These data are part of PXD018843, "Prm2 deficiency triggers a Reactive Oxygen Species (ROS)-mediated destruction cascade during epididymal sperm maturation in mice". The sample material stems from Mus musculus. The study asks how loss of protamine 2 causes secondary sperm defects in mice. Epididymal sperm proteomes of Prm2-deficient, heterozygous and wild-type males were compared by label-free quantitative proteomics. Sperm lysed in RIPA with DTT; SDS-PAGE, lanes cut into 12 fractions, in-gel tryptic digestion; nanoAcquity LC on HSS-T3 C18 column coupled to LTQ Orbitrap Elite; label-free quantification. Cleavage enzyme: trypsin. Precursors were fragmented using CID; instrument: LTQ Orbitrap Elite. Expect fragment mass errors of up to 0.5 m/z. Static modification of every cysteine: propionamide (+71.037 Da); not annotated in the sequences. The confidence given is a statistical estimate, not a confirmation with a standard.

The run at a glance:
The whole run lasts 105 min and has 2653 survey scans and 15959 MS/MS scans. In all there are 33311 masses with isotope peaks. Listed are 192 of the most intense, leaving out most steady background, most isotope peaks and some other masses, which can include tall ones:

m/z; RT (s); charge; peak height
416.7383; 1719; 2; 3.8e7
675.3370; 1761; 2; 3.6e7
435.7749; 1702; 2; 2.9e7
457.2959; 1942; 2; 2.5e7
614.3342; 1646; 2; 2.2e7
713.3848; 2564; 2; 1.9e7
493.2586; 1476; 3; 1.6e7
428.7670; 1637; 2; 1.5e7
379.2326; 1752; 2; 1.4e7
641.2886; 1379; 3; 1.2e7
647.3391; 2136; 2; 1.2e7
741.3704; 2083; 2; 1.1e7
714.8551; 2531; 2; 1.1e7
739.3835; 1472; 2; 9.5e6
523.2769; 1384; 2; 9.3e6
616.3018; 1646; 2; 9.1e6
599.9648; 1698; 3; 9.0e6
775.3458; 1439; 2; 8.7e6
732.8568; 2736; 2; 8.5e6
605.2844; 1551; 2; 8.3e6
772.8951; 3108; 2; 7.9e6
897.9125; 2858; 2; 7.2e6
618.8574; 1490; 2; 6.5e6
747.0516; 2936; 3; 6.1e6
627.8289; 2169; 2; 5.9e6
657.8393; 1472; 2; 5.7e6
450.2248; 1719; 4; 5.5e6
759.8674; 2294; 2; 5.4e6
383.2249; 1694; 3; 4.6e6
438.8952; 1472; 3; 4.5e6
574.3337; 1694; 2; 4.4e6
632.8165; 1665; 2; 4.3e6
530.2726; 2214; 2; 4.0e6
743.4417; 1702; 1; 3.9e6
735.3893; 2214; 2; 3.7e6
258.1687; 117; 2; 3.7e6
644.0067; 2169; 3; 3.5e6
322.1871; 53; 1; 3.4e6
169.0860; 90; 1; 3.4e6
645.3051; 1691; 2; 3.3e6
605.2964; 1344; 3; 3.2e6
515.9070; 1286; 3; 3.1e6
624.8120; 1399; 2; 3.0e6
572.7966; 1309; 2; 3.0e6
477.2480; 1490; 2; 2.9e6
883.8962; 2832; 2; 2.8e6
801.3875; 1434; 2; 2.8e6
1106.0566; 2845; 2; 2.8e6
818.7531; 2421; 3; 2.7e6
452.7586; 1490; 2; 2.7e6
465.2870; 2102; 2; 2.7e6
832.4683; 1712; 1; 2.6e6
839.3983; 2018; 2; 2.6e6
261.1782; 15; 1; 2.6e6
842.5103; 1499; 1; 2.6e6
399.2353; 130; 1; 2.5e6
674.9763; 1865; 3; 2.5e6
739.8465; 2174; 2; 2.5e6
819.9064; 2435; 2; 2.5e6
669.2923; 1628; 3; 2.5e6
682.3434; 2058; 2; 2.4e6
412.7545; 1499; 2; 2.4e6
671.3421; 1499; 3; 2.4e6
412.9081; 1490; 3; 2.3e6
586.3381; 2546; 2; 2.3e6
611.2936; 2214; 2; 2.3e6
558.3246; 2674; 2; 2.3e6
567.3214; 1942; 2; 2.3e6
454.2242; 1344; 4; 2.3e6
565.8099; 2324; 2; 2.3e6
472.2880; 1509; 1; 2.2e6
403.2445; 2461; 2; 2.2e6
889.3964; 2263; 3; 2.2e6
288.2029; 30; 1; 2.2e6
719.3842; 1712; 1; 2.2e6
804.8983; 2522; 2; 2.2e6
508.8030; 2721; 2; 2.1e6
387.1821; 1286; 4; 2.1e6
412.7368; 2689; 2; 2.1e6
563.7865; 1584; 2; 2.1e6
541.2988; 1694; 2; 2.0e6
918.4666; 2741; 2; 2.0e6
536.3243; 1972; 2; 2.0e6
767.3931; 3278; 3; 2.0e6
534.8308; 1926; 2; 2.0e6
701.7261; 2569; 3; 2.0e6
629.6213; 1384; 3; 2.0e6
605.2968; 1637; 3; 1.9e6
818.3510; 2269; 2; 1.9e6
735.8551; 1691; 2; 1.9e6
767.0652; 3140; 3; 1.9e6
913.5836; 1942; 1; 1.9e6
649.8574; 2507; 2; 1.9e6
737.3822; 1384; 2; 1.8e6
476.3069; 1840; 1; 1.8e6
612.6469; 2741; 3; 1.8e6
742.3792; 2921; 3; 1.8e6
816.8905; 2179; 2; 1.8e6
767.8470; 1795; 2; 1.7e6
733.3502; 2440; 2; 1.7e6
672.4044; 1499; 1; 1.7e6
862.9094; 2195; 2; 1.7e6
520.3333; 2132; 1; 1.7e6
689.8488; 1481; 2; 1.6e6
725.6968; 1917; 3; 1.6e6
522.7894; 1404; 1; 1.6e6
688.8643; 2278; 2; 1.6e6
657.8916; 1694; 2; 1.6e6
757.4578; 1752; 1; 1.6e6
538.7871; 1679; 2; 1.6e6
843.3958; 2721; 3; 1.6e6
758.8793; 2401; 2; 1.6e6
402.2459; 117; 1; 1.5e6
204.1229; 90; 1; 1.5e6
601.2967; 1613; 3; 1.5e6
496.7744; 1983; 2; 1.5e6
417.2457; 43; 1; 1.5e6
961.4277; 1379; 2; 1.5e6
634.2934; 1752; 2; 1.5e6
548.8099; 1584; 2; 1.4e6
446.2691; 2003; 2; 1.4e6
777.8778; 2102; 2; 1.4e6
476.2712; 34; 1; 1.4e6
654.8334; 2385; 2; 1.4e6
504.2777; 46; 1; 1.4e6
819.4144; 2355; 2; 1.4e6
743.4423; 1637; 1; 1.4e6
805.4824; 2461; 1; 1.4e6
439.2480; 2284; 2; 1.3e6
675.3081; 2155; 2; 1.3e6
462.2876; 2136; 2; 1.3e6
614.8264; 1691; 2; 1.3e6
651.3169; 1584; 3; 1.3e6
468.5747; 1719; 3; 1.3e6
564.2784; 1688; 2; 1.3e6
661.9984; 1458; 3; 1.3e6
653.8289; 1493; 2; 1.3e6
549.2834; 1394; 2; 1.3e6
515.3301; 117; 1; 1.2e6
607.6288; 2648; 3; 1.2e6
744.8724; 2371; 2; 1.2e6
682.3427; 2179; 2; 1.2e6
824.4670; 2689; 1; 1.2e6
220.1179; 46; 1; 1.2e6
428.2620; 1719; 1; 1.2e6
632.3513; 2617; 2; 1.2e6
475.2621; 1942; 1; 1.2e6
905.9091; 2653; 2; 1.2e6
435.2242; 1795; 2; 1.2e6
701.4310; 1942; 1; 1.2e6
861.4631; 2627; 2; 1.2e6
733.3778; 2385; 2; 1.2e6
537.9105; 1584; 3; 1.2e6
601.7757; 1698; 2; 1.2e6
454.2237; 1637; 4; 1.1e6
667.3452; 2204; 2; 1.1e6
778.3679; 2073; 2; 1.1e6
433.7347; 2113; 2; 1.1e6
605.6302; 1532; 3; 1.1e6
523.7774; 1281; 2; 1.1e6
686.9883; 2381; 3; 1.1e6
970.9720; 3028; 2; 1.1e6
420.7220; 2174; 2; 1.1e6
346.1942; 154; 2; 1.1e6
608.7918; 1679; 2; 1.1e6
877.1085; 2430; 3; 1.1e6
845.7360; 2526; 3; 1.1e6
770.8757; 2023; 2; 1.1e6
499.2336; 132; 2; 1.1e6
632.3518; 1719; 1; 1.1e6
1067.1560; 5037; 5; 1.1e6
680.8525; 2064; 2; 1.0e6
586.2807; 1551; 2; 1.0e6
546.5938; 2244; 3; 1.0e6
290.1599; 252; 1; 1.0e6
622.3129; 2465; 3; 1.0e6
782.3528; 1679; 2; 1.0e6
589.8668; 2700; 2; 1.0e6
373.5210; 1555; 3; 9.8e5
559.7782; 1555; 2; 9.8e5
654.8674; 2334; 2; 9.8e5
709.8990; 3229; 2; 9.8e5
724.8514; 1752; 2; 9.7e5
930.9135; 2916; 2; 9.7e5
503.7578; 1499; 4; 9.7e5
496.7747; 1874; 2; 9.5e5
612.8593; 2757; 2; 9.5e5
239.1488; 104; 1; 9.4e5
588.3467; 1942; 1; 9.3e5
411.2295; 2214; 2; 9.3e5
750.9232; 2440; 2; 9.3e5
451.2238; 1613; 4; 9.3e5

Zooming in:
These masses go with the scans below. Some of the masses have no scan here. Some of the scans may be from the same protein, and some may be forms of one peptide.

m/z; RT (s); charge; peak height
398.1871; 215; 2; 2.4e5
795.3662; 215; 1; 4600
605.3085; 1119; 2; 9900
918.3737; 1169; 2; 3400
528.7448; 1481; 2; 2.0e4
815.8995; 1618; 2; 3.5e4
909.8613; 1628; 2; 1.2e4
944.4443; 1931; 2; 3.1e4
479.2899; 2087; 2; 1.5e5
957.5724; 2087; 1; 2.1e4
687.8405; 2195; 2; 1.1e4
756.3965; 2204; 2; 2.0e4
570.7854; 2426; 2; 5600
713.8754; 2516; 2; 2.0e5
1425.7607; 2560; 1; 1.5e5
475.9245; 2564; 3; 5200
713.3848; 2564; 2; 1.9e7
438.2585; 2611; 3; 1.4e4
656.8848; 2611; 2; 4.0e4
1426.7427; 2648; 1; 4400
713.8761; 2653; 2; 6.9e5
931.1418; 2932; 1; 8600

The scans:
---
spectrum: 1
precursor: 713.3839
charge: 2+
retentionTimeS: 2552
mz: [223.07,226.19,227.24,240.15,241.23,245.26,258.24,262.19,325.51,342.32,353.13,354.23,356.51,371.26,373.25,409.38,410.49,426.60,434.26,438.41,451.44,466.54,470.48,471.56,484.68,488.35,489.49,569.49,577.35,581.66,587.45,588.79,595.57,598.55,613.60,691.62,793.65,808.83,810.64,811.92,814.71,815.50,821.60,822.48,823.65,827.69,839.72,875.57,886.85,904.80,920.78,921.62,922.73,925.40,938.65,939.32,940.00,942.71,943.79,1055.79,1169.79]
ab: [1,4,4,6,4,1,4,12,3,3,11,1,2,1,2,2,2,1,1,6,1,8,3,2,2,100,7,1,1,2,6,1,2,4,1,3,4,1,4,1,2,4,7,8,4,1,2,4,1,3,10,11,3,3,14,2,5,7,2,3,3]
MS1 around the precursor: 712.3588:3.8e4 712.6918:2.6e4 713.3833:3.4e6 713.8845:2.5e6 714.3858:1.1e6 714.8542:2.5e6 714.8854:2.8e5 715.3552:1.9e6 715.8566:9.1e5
Explained peaks: 262.19 (y2 +DK), 488.35 (y4 +PE), 587.45 (y5 +V), 942.71 (y8 +QNL), 1055.79 (y9 +I), 258.24 (b2 +EQ), 938.65 (b8), 240.15 (b2-H2O), 353.13 (b3-H2O), 466.54 (b4-H2O), 821.60 (b7-H2O), 822.48 (b7-NH3), 921.62 (b8-NH3), 489.49 (y4 iso1), 823.65 (b7-NH3 iso1), 922.73 (b8-NH3 iso1), 943.79 (y8 iso1)
Proposed peptides:
* EQLIQNLVPEDK (high)
From: L-lactate dehydrogenase C chain (Ldhc, P00342)

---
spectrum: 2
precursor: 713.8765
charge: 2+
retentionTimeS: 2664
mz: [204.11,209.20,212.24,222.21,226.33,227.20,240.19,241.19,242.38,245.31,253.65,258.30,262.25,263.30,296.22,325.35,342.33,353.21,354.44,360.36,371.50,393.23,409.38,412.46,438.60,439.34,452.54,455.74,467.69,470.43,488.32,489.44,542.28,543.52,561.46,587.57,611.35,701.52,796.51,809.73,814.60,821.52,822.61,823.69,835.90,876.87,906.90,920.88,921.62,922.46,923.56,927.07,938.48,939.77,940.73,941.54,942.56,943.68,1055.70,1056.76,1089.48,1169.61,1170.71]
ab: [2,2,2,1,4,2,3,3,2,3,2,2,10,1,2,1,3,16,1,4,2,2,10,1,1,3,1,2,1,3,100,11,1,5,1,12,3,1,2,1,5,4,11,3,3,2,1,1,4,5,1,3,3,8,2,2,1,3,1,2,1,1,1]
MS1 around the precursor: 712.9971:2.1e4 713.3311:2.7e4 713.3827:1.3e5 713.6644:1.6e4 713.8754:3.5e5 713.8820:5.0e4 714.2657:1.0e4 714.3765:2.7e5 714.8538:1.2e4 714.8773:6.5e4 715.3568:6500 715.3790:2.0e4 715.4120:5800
Relative to scan 1, this peptide measures about 0.99 Da heavier. The peaks in common include scan 1's b2, y2, y4 and y5.
Explained peaks: 262.25 (y2 +DK), 488.32 (y4 +PE), 587.57 (y5 +V), 814.60 (y7 +NL), 943.68 (y8 +Q[Deamidated]), 1056.76 (y9 +I), 258.30 (b2 +EQ), 939.77 (b8), 245.31 (y2-NH3), 470.43 (y4-H2O), 240.19 (b2-H2O), 353.21 (b3-H2O), 822.61 (b7-H2O), 921.62 (b8-H2O), 489.44 (y4 iso1), 940.73 (b8 iso1)
Proposed peptides:
* EQLIQ[Deamidated]NLVPEDK (fairly high)
From: L-lactate dehydrogenase C chain (Ldhc, P00342)

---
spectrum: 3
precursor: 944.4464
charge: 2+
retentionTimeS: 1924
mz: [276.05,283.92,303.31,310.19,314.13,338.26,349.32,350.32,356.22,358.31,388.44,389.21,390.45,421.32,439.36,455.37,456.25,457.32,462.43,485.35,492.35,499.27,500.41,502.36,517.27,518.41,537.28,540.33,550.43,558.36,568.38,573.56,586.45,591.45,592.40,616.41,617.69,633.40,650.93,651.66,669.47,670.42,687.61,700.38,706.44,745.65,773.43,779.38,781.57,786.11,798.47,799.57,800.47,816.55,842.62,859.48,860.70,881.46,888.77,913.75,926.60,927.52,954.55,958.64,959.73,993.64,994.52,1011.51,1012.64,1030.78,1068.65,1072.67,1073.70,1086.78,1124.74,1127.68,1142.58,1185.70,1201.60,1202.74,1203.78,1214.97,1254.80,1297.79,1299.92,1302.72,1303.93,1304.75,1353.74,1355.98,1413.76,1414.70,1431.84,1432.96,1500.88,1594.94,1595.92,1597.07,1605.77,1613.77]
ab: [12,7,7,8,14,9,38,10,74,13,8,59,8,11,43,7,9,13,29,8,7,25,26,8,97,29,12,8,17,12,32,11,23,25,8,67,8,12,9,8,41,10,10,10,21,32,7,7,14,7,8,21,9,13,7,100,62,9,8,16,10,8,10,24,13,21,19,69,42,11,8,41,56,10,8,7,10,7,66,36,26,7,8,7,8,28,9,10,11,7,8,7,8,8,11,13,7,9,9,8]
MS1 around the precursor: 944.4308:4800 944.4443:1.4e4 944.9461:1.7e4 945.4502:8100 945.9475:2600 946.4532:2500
Explained peaks: 276.05 (y2 +EK), 389.21 (y3 +L), 517.27 (y4 +Q), 616.41 (y5 +V), 745.65 (y6 +E), 859.48 (y7 +N), 958.64 (y8 +V), 1072.67 (y9 +N), 1201.60 (y10 +E), 1302.72 (y11 +T), 1431.84 (y12 +E), 457.32 (b4), 586.45 (b5 +E), 816.55 (b7 +TE), 499.27 (y4-H2O), 500.41 (y4-NH3), 842.62 (y7-NH3), 1413.76 (y12-H2O), 310.19 (b3-H2O), 439.36 (b4-H2O), 568.38 (b5-H2O), 669.47 (b6-H2O), 798.47 (b7-H2O), 1011.51 (b9-H2O), 1353.74 (b12-H2O), 558.36 (a5), 518.41 (y4 iso1), 670.42 (b6-H2O iso1), 959.73 (y8 iso1), 1012.64 (b9-H2O iso1), 1202.74 (y10 iso1), 1432.96 (y12 iso1)
Proposed peptides:
* ETPEETENVNEVQLEK (high)
From: IQ domain-containing protein F3 (Iqcf3, Q9D498)

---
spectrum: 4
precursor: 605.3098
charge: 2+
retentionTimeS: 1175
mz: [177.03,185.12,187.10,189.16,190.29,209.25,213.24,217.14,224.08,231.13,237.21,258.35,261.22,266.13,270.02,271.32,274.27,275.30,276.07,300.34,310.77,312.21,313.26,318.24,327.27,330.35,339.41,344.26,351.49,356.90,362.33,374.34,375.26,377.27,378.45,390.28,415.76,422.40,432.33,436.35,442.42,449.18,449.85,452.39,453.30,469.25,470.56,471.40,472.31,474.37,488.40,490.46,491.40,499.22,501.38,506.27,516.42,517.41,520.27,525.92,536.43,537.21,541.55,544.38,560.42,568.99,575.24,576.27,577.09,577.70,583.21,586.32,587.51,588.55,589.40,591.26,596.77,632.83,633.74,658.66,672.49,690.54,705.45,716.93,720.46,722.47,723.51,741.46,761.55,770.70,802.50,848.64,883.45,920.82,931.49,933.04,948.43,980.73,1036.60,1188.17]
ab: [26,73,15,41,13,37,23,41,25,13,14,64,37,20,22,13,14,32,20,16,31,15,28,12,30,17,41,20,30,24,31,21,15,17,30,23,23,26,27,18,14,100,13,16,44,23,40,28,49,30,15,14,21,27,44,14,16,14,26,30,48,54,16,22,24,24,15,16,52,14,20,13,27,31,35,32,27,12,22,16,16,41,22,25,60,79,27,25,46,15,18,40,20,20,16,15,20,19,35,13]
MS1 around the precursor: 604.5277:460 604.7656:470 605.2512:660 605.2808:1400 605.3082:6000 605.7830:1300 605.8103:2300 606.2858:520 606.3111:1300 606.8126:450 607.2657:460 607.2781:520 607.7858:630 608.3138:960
Explained peaks: 261.22 (y2 +NK), 362.33 (y3 +T), 449.18 (y4 +S), 520.27 (y5 +A), 720.46 (y7 +SL), 883.45 (y8 +Y), 442.42 (y8++), 327.27 (b4), 490.46 (b5 +Y), 690.54 (b7 +SL), 761.55 (b8 +A), 848.64 (b9 +S), 344.26 (y3-H2O), 432.33 (y4-NH3), 472.31 (b5-H2O), 672.49 (b7-H2O), 931.49 (b10-H2O)
Proposed peptides:
* AAPSYSLASTNK (high)
From: Protein CIMAP1C (CIMAP1C, Q810P2)

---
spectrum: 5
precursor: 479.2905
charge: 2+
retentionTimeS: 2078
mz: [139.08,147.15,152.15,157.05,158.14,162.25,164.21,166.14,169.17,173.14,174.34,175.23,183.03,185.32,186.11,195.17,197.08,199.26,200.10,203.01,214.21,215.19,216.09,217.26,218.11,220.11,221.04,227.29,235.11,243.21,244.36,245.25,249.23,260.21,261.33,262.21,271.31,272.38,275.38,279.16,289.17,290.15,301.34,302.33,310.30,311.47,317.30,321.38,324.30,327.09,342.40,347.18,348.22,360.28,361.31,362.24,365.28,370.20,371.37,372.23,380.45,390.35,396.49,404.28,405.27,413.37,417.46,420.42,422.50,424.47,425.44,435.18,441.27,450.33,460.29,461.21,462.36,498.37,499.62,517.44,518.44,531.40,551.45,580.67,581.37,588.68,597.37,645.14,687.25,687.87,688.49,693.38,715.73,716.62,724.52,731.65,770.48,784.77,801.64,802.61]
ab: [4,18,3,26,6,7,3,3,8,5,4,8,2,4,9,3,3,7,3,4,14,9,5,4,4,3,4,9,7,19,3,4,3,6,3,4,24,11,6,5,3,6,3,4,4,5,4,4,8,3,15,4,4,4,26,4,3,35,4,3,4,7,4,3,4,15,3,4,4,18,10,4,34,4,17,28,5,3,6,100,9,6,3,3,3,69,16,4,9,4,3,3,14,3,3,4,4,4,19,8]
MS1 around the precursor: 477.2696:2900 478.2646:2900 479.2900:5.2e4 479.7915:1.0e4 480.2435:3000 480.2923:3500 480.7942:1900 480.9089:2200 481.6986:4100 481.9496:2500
Explained peaks: 147.15 (y1 +K), 260.21 (y2 +L), 361.31 (y3 +T), 460.29 (y4 +V), 517.44 (y5 +G), 588.68 (y6 +A), 687.25 (y7 +V), 801.64 (y8 +N), 157.05 (b2 +GV), 271.31 (b3 +N), 370.20 (b4 +V), 441.27 (b5 +A), 498.37 (b6 +G), 597.37 (b7 +V), 139.08 (b2-H2O), 243.21 (a3 or y2-NH3), 362.24 (y3 iso1), 371.37 (b4 iso1), 518.44 (y5 iso1), 802.61 (y8 iso1)
Proposed peptides:
* GVNVAGVTLK (high)
From: L-lactate dehydrogenase C chain (Ldhc, P00342)

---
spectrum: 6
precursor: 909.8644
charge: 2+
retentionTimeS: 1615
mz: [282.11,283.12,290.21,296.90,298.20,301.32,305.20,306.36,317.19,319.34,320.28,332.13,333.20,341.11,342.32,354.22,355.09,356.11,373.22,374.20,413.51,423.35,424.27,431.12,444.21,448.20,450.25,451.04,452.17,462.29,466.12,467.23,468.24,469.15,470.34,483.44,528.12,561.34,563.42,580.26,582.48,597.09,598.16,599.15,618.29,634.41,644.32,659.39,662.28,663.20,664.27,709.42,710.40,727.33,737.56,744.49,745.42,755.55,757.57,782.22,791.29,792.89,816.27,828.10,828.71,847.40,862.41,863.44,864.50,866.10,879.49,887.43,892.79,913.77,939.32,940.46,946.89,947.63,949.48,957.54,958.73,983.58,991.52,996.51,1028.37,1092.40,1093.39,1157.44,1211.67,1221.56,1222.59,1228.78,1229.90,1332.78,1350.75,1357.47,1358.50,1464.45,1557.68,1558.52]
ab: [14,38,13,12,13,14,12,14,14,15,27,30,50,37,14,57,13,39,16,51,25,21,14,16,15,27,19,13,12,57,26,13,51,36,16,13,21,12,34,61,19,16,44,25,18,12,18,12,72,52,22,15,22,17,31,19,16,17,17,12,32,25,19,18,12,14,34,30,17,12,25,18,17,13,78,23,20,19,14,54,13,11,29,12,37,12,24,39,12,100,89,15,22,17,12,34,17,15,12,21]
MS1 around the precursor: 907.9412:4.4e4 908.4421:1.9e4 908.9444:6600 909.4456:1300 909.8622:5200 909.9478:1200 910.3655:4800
Explained peaks: 333.20 (y3 +ADK), 462.29 (y4 +E), 662.28 (y6 +AE), 791.29 (y7 +E), 862.41 (y8 +A), 991.52 (y9 +E), 1092.40 (y10 +T), 1221.56 (y11 +E), 354.22 (b3 +[Gln->pyro-Glu]-QNQ), 598.16 (b5 +DE), 727.33 (b6 +E), 1028.37 (b9 +TEA), 1157.44 (b10 +E), 1357.47 (b12 +AE), 1557.68 (b14 +EA), 444.21 (y4-H2O), 644.32 (y6-H2O), 580.26 (b5-H2O), 939.32 (b8-H2O), 355.09 (b3 iso1), 940.46 (b8-H2O iso1), 1222.59 (y11 iso1), 1358.50 (b12 iso1)
Proposed peptides:
* [Gln->pyro-Glu]-QNQDEETEAEAEEADK (high)
From: IQ domain-containing protein F3 (Iqcf3, Q9D498)

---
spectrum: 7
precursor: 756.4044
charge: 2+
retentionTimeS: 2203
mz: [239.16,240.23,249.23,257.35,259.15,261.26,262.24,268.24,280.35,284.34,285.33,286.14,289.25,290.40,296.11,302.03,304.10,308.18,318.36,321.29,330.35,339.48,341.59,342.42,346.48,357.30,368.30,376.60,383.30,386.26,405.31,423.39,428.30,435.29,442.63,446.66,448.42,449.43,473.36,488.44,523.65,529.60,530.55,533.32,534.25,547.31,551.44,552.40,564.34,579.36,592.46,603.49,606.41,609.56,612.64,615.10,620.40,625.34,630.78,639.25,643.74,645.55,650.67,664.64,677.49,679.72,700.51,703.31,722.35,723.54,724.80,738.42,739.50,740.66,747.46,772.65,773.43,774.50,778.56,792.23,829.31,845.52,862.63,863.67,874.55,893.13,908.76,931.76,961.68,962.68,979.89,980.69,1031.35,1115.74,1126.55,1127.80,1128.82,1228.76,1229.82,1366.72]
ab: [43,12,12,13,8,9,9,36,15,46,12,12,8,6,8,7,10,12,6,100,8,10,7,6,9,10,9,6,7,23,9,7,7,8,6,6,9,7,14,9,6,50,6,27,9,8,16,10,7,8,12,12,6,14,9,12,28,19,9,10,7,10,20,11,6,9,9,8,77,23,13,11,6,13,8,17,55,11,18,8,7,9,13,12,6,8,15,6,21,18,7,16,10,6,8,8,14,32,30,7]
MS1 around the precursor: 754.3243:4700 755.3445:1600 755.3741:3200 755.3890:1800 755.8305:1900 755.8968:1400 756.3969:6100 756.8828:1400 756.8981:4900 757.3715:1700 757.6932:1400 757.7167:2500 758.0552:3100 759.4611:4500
Explained peaks: 321.29 (y2 +CK), 533.32 (y4 +PD), 620.40 (y5 +S), 862.63 (y7 +QN), 1228.76 (y11), 615.10 (y11++), 664.64 (y12++ +V), 284.34 (b3 +AIV), 551.44 (b6 +PGI), 650.67 (b7 +V), 778.56 (b8 +Q), 874.55 (b9-H2O), 961.68 (b10-H2O or y8), 747.46 (p-H2O++), 534.25 (y4 iso1), 1229.82 (y11 iso1)
Proposed peptides:
* AIVPGIVQNSPDCK (fairly high)
From: L-lactate dehydrogenase C chain (Ldhc, P00342)

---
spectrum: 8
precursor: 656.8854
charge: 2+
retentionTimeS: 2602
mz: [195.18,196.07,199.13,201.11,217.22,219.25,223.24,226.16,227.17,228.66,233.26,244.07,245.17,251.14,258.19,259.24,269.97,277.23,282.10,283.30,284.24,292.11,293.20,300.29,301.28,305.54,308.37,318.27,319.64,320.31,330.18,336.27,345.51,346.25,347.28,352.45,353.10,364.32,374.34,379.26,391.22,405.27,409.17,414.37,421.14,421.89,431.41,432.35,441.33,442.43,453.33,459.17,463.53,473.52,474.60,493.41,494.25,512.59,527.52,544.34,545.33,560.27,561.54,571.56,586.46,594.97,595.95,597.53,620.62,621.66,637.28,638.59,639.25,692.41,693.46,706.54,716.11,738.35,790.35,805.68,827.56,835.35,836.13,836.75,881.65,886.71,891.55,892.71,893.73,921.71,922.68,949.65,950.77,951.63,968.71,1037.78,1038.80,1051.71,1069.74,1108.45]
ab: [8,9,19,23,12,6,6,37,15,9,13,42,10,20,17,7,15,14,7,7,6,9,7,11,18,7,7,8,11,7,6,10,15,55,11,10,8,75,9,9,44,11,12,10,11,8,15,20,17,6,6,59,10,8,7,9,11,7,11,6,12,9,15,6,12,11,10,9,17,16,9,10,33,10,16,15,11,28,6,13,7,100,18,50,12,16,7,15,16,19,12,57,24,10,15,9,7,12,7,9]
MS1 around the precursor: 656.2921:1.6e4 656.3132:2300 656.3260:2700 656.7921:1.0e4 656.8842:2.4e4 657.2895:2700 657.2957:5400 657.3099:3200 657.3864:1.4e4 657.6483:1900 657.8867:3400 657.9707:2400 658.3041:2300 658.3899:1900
Explained peaks: 244.07 (y2 +PK), 432.35 (y4 +ST), 545.33 (y5 +L), 692.41 (y6 +F), 805.68 (y7 +L), 892.71 (y8 +S), 949.65 (y9 +G), 364.32 (b3 +LLH), 881.65 (b8), 968.71 (b9 +S), 226.16 (y2-H2O), 346.25 (b3-H2O), 1051.71 (b10-H2O), 336.27 (a3), 950.77 (y9 iso1)
Proposed peptides:
* LLHGSLFLSTPK (high)
From: L-lactate dehydrogenase C chain (Ldhc, P00342)

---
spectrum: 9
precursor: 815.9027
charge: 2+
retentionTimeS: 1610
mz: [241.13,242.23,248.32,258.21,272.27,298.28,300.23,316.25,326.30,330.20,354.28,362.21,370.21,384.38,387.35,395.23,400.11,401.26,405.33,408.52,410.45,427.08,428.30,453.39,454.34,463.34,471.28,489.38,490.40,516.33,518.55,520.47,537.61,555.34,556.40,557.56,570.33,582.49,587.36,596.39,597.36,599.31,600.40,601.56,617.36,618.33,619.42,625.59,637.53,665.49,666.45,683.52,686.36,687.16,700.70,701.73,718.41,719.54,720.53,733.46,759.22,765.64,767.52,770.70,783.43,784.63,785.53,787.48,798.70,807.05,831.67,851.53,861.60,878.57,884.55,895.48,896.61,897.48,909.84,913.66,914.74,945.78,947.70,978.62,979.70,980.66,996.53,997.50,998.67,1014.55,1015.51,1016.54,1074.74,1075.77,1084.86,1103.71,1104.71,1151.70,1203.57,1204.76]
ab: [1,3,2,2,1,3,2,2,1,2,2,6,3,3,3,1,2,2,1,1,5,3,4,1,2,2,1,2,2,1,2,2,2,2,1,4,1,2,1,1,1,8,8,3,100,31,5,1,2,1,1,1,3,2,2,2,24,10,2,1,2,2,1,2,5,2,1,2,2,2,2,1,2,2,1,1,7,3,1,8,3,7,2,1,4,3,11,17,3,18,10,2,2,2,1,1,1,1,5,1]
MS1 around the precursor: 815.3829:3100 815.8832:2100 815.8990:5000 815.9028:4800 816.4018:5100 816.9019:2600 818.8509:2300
Explained peaks: 248.32 (y2 +TK), 362.21 (y3 +N), 520.47 (y5 +GT), 617.36 (y6 +P), 718.41 (y7 +T), 1074.74 (y10 +ENL), 1203.57 (y11 +E), 428.30 (b4), 686.36 (b6 +EE), 1014.55 (b9 +NLT), 599.31 (y6-H2O), 783.43 (b7-NH3), 996.53 (b9-H2O), 997.50 (b9-NH3), 618.33 (y6 iso1), 719.54 (y7 iso1), 784.63 (b7-NH3 iso1), 998.67 (b9-NH3 iso1), 1015.51 (b9 iso1), 1075.77 (y10 iso1), 1204.76 (y11 iso1)
Proposed peptides:
* GEIQEENLTPGTNTK (high)
From: Serine-rich single-pass membrane protein 1 (Ssmem1, Q9D9Y8)

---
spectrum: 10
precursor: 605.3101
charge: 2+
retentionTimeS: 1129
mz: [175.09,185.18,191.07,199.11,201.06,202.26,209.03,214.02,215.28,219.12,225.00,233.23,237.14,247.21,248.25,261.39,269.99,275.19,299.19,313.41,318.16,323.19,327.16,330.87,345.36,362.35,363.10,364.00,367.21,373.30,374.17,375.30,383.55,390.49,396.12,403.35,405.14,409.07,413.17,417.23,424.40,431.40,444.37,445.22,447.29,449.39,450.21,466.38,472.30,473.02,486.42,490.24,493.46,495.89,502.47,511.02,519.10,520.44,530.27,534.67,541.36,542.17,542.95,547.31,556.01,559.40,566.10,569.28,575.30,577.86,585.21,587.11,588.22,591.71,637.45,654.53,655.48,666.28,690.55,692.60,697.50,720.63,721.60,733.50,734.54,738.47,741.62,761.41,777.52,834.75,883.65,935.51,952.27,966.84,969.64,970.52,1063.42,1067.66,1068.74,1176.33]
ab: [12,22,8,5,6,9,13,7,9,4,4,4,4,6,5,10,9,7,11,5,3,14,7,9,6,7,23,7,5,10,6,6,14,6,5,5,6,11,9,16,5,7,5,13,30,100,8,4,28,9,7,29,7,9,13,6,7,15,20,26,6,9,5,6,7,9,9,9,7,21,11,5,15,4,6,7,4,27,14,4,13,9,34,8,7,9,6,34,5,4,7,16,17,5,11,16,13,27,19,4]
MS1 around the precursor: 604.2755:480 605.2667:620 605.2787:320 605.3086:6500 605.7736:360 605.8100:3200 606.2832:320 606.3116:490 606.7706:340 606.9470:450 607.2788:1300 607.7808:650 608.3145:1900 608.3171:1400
Same precursor as scan 4. Shared peaks include that scan's b7, b8, y2, y3, y4, y5, y7 and y8.
Explained peaks: 261.39 (y2 +NK), 362.35 (y3 +T), 449.39 (y4 +S), 520.44 (y5 +A), 720.63 (y7 +SL), 883.65 (y8 +Y), 970.52 (y9 +S), 1067.66 (y10 +P), 534.67 (y10++), 327.16 (b4), 490.24 (b5 +Y), 690.55 (b7 +SL), 761.41 (b8 +A), 1063.42 (b11 +STN), 472.30 (b5-H2O), 559.40 (b6-H2O), 299.19 (a4), 733.50 (a8), 450.21 (y4 iso1), 1068.74 (y10 iso1)
Proposed peptides:
* AAPSYSLASTNK (high)
From: Protein CIMAP1C (CIMAP1C, Q810P2)

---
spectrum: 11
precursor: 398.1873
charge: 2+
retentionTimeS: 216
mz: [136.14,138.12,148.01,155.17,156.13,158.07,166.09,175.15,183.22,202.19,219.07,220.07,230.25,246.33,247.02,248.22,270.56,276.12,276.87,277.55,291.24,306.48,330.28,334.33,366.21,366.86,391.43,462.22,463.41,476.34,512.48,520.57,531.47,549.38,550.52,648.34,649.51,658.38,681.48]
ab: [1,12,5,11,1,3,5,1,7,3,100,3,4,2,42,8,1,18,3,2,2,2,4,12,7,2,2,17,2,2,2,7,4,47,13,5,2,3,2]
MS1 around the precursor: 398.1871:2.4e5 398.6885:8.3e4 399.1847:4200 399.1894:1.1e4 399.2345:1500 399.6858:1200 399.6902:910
Explained peaks: 175.15 (y1 +R), 276.12 (y2 +T), 462.22 (y4 +GE), 549.38 (y5 +S), 648.34 (y6 +V), 247.02 (b2 +M[Oxidation]V), 334.33 (b3 +S), 158.07 (y1-NH3), 219.07 (a2), 463.41 (y4 iso1), 550.52 (y5 iso1), 649.51 (y6 iso1)
Proposed peptides:
* M[Oxidation]VSGETR (high)
From: L-lactate dehydrogenase C chain (Ldhc, P00342)

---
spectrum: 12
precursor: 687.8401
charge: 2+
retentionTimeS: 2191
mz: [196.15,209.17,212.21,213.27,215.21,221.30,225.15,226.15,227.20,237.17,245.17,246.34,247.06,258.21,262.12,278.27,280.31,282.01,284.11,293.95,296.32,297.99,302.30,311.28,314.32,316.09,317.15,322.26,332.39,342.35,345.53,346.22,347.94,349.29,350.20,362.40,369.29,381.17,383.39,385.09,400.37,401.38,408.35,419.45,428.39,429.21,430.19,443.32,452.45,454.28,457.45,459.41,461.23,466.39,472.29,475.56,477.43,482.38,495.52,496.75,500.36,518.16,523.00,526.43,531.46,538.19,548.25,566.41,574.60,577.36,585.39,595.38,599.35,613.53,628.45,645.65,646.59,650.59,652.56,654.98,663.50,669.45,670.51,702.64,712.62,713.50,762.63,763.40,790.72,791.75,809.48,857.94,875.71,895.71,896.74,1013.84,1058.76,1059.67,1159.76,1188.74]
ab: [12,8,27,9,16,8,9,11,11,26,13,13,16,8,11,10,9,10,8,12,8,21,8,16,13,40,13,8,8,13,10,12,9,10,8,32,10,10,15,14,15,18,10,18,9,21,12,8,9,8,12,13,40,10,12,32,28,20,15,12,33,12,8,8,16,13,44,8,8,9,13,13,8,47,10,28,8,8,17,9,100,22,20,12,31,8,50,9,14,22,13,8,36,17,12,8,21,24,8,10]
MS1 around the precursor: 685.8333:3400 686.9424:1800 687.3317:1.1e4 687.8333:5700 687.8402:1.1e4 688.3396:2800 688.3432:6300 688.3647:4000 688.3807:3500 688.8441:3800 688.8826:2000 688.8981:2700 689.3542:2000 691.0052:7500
Explained peaks: 362.40 (y3 +TNK), 477.43 (y4 +D), 548.25 (y5 +A), 663.50 (y6 +D), 762.63 (y7 +V), 875.71 (y8 +L), 1059.67 (y10 +LA), 1188.74 (y11 +E), 316.09 (b3 +ADE), 429.21 (b4 +L), 500.36 (b5 +A), 613.53 (b6 +L), 712.62 (b7 +V), 1013.84 (b10 +DAD), 459.41 (y4-H2O), 531.46 (y5-NH3), 482.38 (b5-H2O), 401.38 (a4), 713.50 (b7 iso1)
Proposed peptides:
* ADELALVDADTNK (high)
From: L-lactate dehydrogenase C chain (Ldhc, P00342)

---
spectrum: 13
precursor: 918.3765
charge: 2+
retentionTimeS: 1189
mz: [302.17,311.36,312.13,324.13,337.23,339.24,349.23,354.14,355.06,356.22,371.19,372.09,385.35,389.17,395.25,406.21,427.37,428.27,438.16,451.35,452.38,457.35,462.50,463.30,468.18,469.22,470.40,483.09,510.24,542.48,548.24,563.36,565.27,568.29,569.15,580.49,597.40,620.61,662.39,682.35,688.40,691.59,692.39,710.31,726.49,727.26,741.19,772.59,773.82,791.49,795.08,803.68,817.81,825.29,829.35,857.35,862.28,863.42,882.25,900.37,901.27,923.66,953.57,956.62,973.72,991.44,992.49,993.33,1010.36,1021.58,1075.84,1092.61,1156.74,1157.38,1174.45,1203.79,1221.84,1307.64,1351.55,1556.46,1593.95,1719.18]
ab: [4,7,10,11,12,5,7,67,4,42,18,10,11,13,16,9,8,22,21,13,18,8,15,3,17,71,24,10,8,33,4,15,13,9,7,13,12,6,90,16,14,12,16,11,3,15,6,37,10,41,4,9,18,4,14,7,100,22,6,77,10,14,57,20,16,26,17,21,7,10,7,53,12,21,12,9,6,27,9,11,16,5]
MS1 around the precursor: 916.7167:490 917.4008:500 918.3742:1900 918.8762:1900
Compared with scan 6, this peptide measures about 17.02 Da heavier. Recurring here: that scan's y4, y6, y7, y8, y9 and y10. Moved by the same mass: scan 6's b3 to 371.19, b10 to 1174.45.
Explained peaks: 462.50 (y4), 662.39 (y6 +AE), 791.49 (y7 +E), 862.28 (y8 +A), 991.44 (y9 +E), 1092.61 (y10 +T), 371.19 (b3 +QNQ), 1174.45 (b10), 354.14 (b3-NH3), 468.18 (b4-H2O), 469.22 (b4-NH3), 597.40 (b5-H2O), 726.49 (b6-H2O), 727.26 (b6-NH3), 1157.38 (b10-NH3), 355.06 (b3-NH3 iso1), 463.30 (y4 iso1), 470.40 (b4-NH3 iso1), 863.42 (y8 iso1), 992.49 (y9 iso1)
Proposed peptides:
* QNQDEETEAEAEEADK (high)
From: IQ domain-containing protein F3 (Iqcf3, Q9D498)

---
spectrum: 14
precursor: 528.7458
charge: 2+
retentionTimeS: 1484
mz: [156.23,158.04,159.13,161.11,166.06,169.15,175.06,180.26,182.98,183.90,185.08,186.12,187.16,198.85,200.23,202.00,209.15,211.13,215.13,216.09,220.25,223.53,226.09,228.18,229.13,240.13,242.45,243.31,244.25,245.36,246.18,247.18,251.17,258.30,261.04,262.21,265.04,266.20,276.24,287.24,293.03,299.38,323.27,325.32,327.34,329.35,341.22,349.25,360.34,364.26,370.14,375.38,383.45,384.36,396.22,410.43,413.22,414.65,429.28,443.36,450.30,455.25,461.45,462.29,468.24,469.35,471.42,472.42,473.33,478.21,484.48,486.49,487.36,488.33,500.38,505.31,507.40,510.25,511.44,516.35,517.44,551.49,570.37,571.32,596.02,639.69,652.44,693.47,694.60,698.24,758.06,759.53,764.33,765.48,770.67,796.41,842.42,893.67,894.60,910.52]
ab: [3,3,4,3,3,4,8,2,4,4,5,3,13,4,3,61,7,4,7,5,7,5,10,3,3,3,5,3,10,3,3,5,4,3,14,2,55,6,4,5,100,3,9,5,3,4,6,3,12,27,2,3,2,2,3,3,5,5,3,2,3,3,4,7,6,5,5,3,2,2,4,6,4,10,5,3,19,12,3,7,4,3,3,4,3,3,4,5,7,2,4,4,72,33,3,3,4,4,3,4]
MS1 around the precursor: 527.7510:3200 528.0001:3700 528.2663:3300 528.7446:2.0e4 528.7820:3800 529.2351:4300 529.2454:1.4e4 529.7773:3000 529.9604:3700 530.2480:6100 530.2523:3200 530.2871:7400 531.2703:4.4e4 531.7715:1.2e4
Explained peaks: 261.04 (y2 +NK), 360.34 (y3 +V), 507.40 (y4 +M[Oxidation]), 764.33 (y6 +AW), 293.03 (b2 +YE), 364.26 (b3 +A), 796.41 (b6 +WM[Oxidation]V), 910.52 (b7 +N), 244.25 (y2-NH3), 265.04 (a2), 159.13 (imm W), 765.48 (y6 iso1)
Proposed peptides:
* YEAWM[Oxidation]VNK (high)
From: Diazepam-binding inhibitor-like 5 (Dbil5, O09035)

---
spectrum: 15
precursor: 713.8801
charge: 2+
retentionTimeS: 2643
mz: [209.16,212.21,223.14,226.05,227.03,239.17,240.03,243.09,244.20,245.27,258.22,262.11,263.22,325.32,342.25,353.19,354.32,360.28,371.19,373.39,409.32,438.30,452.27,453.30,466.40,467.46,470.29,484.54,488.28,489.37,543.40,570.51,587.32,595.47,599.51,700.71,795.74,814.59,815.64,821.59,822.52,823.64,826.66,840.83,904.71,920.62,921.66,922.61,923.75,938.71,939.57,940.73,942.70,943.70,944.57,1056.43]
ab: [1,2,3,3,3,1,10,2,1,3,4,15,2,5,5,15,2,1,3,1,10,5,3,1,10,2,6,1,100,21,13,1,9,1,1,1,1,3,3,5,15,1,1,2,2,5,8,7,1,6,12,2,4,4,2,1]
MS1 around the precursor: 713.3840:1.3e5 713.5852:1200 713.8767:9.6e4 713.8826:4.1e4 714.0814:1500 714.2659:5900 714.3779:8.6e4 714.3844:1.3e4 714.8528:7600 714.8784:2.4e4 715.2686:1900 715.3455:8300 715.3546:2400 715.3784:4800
The same precursor as scan 2 and at about the same time. The peaks in common include scan 2's b2, b8, y2, y4, y5 and y7.
Explained peaks: 262.11 (y2 +DK), 488.28 (y4 +PE), 587.32 (y5 +V), 814.59 (y7 +NL), 258.22 (b2 +EQ), 371.19 (b3 +L), 939.57 (b8), 245.27 (y2-NH3), 470.29 (y4-H2O), 240.03 (b2-H2O), 353.19 (b3-H2O), 466.40 (b4-H2O), 822.52 (b7-H2O), 921.66 (b8-H2O), 467.46 (b4-H2O iso1), 489.37 (y4 iso1), 823.64 (b7-H2O iso1), 940.73 (b8 iso1)
Proposed peptides:
* EQLIQ[Deamidated]NLVPEDK (medium)
* EQLIQN[Deamidated]LVPEDK (very low)
From: L-lactate dehydrogenase C chain (Ldhc, P00342)

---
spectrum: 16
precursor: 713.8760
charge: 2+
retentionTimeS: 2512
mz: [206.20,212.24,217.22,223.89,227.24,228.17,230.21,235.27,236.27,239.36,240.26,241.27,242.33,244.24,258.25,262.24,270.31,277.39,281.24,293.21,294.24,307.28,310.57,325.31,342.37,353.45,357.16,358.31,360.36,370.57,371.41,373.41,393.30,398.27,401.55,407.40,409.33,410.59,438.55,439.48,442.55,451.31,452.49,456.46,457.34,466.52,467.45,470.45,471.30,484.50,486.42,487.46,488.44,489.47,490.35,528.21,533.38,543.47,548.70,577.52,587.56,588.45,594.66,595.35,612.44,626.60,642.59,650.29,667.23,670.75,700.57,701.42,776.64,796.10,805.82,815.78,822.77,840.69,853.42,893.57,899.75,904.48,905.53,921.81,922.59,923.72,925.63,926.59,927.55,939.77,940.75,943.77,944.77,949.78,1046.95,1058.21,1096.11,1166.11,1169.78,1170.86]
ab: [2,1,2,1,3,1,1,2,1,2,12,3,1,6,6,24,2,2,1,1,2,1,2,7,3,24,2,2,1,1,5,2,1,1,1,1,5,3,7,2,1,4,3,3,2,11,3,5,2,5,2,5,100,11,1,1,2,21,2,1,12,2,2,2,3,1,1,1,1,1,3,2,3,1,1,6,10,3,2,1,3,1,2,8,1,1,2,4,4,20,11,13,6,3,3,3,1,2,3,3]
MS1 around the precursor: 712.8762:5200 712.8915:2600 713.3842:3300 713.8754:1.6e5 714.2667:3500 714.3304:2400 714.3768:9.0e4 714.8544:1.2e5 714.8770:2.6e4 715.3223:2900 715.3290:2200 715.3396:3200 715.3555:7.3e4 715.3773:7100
Same precursor as scan 2, but 3 min earlier. A modification may sit on another residue here, which would move the fragments between the two sites. The peaks in common include that scan's b2, b8, y2, y4, y5 and y8.
Explained peaks: 262.24 (y2 +DK), 488.44 (y4 +PE), 587.56 (y5 +V), 700.57 (y6 +L), 815.78 (y7 +N[Deamidated]), 943.77 (y8 +Q), 1169.78 (y10 +LI), 258.25 (b2 +EQ), 371.41 (b3 +L), 484.50 (b4 +I), 612.44 (b5 +Q), 840.69 (b7 +N[Deamidated]L), 939.77 (b8 +V), 244.24 (y2-H2O), 373.41 (y3-H2O), 470.45 (y4-H2O), 926.59 (y8-NH3), 240.26 (b2-H2O), 353.45 (b3-H2O), 466.52 (b4-H2O), 822.77 (b7-H2O), 921.81 (b8-H2O), 456.46 (a4), 471.30 (y4-H2O iso1), 489.47 (y4 iso1), 588.45 (y5 iso1), 940.75 (b8 iso1), 944.77 (y8 iso1)
Proposed peptides:
* EQLIQN[Deamidated]LVPEDK (fairly high)
From: L-lactate dehydrogenase C chain (Ldhc, P00342)

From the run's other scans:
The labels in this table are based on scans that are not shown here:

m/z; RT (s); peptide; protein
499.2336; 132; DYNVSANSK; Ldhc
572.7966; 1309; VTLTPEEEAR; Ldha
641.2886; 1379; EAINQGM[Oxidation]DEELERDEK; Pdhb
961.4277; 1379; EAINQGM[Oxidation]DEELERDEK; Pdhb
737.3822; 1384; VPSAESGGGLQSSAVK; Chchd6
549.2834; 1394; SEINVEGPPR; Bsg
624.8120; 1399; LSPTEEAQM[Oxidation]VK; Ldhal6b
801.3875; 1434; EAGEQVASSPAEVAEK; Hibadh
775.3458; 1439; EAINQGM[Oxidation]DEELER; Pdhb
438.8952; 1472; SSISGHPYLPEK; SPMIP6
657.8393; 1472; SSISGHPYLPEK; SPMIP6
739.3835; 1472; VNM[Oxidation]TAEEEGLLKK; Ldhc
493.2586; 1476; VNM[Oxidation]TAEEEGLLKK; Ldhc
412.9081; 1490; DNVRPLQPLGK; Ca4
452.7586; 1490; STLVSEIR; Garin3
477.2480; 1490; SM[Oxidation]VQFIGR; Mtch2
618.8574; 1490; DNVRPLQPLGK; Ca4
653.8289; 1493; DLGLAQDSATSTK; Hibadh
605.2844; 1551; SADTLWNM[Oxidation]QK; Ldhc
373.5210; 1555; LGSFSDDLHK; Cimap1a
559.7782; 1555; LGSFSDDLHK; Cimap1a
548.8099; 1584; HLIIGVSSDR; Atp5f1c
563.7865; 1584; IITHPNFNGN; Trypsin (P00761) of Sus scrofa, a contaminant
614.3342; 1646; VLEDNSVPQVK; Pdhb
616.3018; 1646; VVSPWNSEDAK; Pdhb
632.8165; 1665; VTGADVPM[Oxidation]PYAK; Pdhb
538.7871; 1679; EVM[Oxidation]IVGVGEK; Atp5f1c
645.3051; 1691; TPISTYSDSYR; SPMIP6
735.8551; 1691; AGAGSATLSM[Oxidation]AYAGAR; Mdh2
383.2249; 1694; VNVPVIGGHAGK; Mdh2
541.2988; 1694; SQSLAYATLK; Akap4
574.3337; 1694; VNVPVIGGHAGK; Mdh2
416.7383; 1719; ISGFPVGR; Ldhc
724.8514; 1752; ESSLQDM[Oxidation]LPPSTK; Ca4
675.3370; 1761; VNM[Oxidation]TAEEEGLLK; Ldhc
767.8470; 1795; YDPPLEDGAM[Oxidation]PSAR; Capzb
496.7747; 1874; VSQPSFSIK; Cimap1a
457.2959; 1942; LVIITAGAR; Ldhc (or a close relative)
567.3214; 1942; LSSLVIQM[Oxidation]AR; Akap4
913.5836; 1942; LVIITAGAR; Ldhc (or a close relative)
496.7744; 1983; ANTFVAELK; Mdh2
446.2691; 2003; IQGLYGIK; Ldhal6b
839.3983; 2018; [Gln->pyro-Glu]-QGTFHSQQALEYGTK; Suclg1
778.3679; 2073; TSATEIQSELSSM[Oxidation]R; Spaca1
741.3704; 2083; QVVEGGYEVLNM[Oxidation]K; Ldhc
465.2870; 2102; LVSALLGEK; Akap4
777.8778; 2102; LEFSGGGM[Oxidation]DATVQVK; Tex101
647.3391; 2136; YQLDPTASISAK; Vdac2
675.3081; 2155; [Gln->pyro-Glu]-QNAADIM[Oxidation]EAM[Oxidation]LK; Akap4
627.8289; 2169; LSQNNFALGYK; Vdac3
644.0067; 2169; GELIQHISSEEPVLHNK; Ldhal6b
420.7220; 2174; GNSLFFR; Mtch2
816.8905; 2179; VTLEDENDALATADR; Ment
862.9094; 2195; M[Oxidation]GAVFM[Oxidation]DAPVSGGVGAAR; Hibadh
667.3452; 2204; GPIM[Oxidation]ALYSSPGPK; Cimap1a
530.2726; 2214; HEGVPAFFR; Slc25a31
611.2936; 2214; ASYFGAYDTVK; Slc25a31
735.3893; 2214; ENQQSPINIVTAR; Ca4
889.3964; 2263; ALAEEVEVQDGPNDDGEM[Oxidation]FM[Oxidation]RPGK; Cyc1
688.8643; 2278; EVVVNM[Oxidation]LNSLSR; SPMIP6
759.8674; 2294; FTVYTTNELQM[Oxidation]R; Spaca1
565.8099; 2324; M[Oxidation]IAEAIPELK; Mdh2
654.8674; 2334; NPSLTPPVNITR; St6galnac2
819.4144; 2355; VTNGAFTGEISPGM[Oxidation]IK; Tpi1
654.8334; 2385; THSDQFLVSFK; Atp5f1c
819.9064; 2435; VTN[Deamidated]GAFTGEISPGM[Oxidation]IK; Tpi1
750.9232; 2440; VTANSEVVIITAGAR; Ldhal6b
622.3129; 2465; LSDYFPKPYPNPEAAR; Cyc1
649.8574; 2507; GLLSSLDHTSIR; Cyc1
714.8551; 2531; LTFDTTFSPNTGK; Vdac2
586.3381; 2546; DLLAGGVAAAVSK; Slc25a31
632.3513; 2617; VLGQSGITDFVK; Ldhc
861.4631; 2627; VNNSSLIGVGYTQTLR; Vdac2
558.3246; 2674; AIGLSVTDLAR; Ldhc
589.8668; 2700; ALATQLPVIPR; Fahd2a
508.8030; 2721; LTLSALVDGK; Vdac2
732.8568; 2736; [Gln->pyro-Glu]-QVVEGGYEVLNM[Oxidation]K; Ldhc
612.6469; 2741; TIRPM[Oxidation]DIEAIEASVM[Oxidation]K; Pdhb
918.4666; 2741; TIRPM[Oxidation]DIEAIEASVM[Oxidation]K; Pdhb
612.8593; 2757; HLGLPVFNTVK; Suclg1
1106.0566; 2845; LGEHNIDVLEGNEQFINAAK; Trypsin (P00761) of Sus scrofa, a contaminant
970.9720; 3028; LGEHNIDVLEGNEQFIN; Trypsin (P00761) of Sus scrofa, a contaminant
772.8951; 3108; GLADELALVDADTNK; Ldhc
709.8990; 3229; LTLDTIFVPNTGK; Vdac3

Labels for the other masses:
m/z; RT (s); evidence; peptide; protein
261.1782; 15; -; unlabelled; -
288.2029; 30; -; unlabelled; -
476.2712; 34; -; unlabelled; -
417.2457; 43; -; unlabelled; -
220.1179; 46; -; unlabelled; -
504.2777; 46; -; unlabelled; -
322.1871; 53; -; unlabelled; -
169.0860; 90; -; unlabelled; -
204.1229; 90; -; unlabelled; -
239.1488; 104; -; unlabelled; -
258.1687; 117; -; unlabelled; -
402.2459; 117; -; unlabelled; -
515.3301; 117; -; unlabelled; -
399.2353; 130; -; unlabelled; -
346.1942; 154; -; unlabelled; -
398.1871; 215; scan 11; M[Oxidation]VSGETR; Ldhc
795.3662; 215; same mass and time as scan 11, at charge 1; M[Oxidation]VSGETR; Ldhc
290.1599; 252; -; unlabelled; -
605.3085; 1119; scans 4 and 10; AAPSYSLASTNK; CIMAP1C
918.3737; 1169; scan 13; QNQDEETEAEAEEADK; Iqcf3
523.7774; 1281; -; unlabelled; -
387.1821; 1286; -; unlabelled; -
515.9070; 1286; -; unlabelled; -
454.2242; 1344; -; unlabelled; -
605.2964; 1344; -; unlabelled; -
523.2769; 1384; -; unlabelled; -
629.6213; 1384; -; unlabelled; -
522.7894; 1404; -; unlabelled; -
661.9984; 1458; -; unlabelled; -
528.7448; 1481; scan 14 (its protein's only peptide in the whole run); YEAWM[Oxidation]VNK; Dbil5 (rests on one peptide)
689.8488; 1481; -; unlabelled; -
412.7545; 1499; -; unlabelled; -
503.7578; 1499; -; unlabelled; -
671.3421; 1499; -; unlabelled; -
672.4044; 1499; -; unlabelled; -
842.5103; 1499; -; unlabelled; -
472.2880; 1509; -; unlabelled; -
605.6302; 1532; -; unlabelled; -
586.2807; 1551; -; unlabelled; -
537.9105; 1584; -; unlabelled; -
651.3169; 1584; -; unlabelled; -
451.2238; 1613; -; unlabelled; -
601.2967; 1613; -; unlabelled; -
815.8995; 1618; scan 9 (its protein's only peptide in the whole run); GEIQEENLTPGTNTK; Ssmem1 (rests on one peptide)
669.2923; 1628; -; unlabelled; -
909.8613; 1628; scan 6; [Gln->pyro-Glu]-QNQDEETEAEAEEADK; Iqcf3
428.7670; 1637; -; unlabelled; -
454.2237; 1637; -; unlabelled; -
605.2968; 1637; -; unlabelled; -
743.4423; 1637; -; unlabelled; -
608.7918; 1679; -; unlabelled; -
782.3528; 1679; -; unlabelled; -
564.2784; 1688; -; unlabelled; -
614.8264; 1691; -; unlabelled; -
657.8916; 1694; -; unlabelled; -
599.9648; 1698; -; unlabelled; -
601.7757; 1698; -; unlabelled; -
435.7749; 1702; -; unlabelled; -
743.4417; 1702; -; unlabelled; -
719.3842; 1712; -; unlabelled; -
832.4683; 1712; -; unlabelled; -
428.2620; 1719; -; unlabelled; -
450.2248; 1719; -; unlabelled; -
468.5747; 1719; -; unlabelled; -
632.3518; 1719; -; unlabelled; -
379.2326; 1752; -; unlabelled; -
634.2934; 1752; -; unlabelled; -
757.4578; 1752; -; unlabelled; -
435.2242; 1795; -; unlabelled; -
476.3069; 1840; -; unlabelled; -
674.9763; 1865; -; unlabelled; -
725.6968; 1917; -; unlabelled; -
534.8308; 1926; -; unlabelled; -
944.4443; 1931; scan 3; ETPEETENVNEVQLEK; Iqcf3
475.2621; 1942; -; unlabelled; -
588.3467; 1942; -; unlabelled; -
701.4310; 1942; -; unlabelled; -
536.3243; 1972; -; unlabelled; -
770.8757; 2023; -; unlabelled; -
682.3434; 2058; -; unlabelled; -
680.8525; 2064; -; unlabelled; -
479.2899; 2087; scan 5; GVNVAGVTLK; Ldhc
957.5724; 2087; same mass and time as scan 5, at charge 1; GVNVAGVTLK; Ldhc
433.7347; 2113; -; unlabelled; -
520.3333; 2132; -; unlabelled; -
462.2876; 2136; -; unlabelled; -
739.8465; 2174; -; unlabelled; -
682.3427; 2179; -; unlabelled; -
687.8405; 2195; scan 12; ADELALVDADTNK; Ldhc
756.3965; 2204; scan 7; AIVPGIVQNSPDCK; Ldhc
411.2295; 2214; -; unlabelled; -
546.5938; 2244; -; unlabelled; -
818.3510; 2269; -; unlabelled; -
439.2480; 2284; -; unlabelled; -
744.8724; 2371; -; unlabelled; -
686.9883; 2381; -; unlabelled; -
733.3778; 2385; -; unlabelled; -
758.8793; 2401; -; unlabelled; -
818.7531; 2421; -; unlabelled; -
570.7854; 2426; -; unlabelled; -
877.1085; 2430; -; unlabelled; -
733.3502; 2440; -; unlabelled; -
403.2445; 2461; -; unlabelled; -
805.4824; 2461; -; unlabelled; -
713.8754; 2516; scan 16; EQLIQN[Deamidated]LVPEDK; Ldhc
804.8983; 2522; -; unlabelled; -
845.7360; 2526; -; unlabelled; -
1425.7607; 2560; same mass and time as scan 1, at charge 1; EQLIQNLVPEDK; Ldhc
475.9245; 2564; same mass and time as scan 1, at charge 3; EQLIQNLVPEDK; Ldhc
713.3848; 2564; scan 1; EQLIQNLVPEDK; Ldhc
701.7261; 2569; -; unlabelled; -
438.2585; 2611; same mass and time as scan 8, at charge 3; LLHGSLFLSTPK; Ldhc
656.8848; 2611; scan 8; LLHGSLFLSTPK; Ldhc
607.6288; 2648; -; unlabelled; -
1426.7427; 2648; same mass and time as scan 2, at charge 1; EQLIQ[Deamidated]NLVPEDK; Ldhc
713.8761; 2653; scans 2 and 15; EQLIQ[Deamidated]NLVPEDK; Ldhc
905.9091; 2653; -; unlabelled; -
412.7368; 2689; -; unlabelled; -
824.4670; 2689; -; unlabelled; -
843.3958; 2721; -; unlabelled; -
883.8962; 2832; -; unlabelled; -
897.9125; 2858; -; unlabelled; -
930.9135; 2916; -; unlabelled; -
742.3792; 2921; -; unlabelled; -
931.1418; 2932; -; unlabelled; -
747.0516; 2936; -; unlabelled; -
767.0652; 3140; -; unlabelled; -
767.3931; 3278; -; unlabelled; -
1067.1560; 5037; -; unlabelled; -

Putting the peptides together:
- Scans 1, 2, 5, 7, 8, 11, 12, 15 and 16: 6 peptides of L-lactate dehydrogenase C chain (Ldhc, P00342). These scans cover residues 6-17, 45-57, 65-76, 100-106, 119-132 and 203-212 of its 332 residues.
- Scans 3, 6 and 13: 2 peptides of IQ domain-containing protein F3 (Iqcf3, Q9D498). These scans cover residues 10-41 of its 203 residues.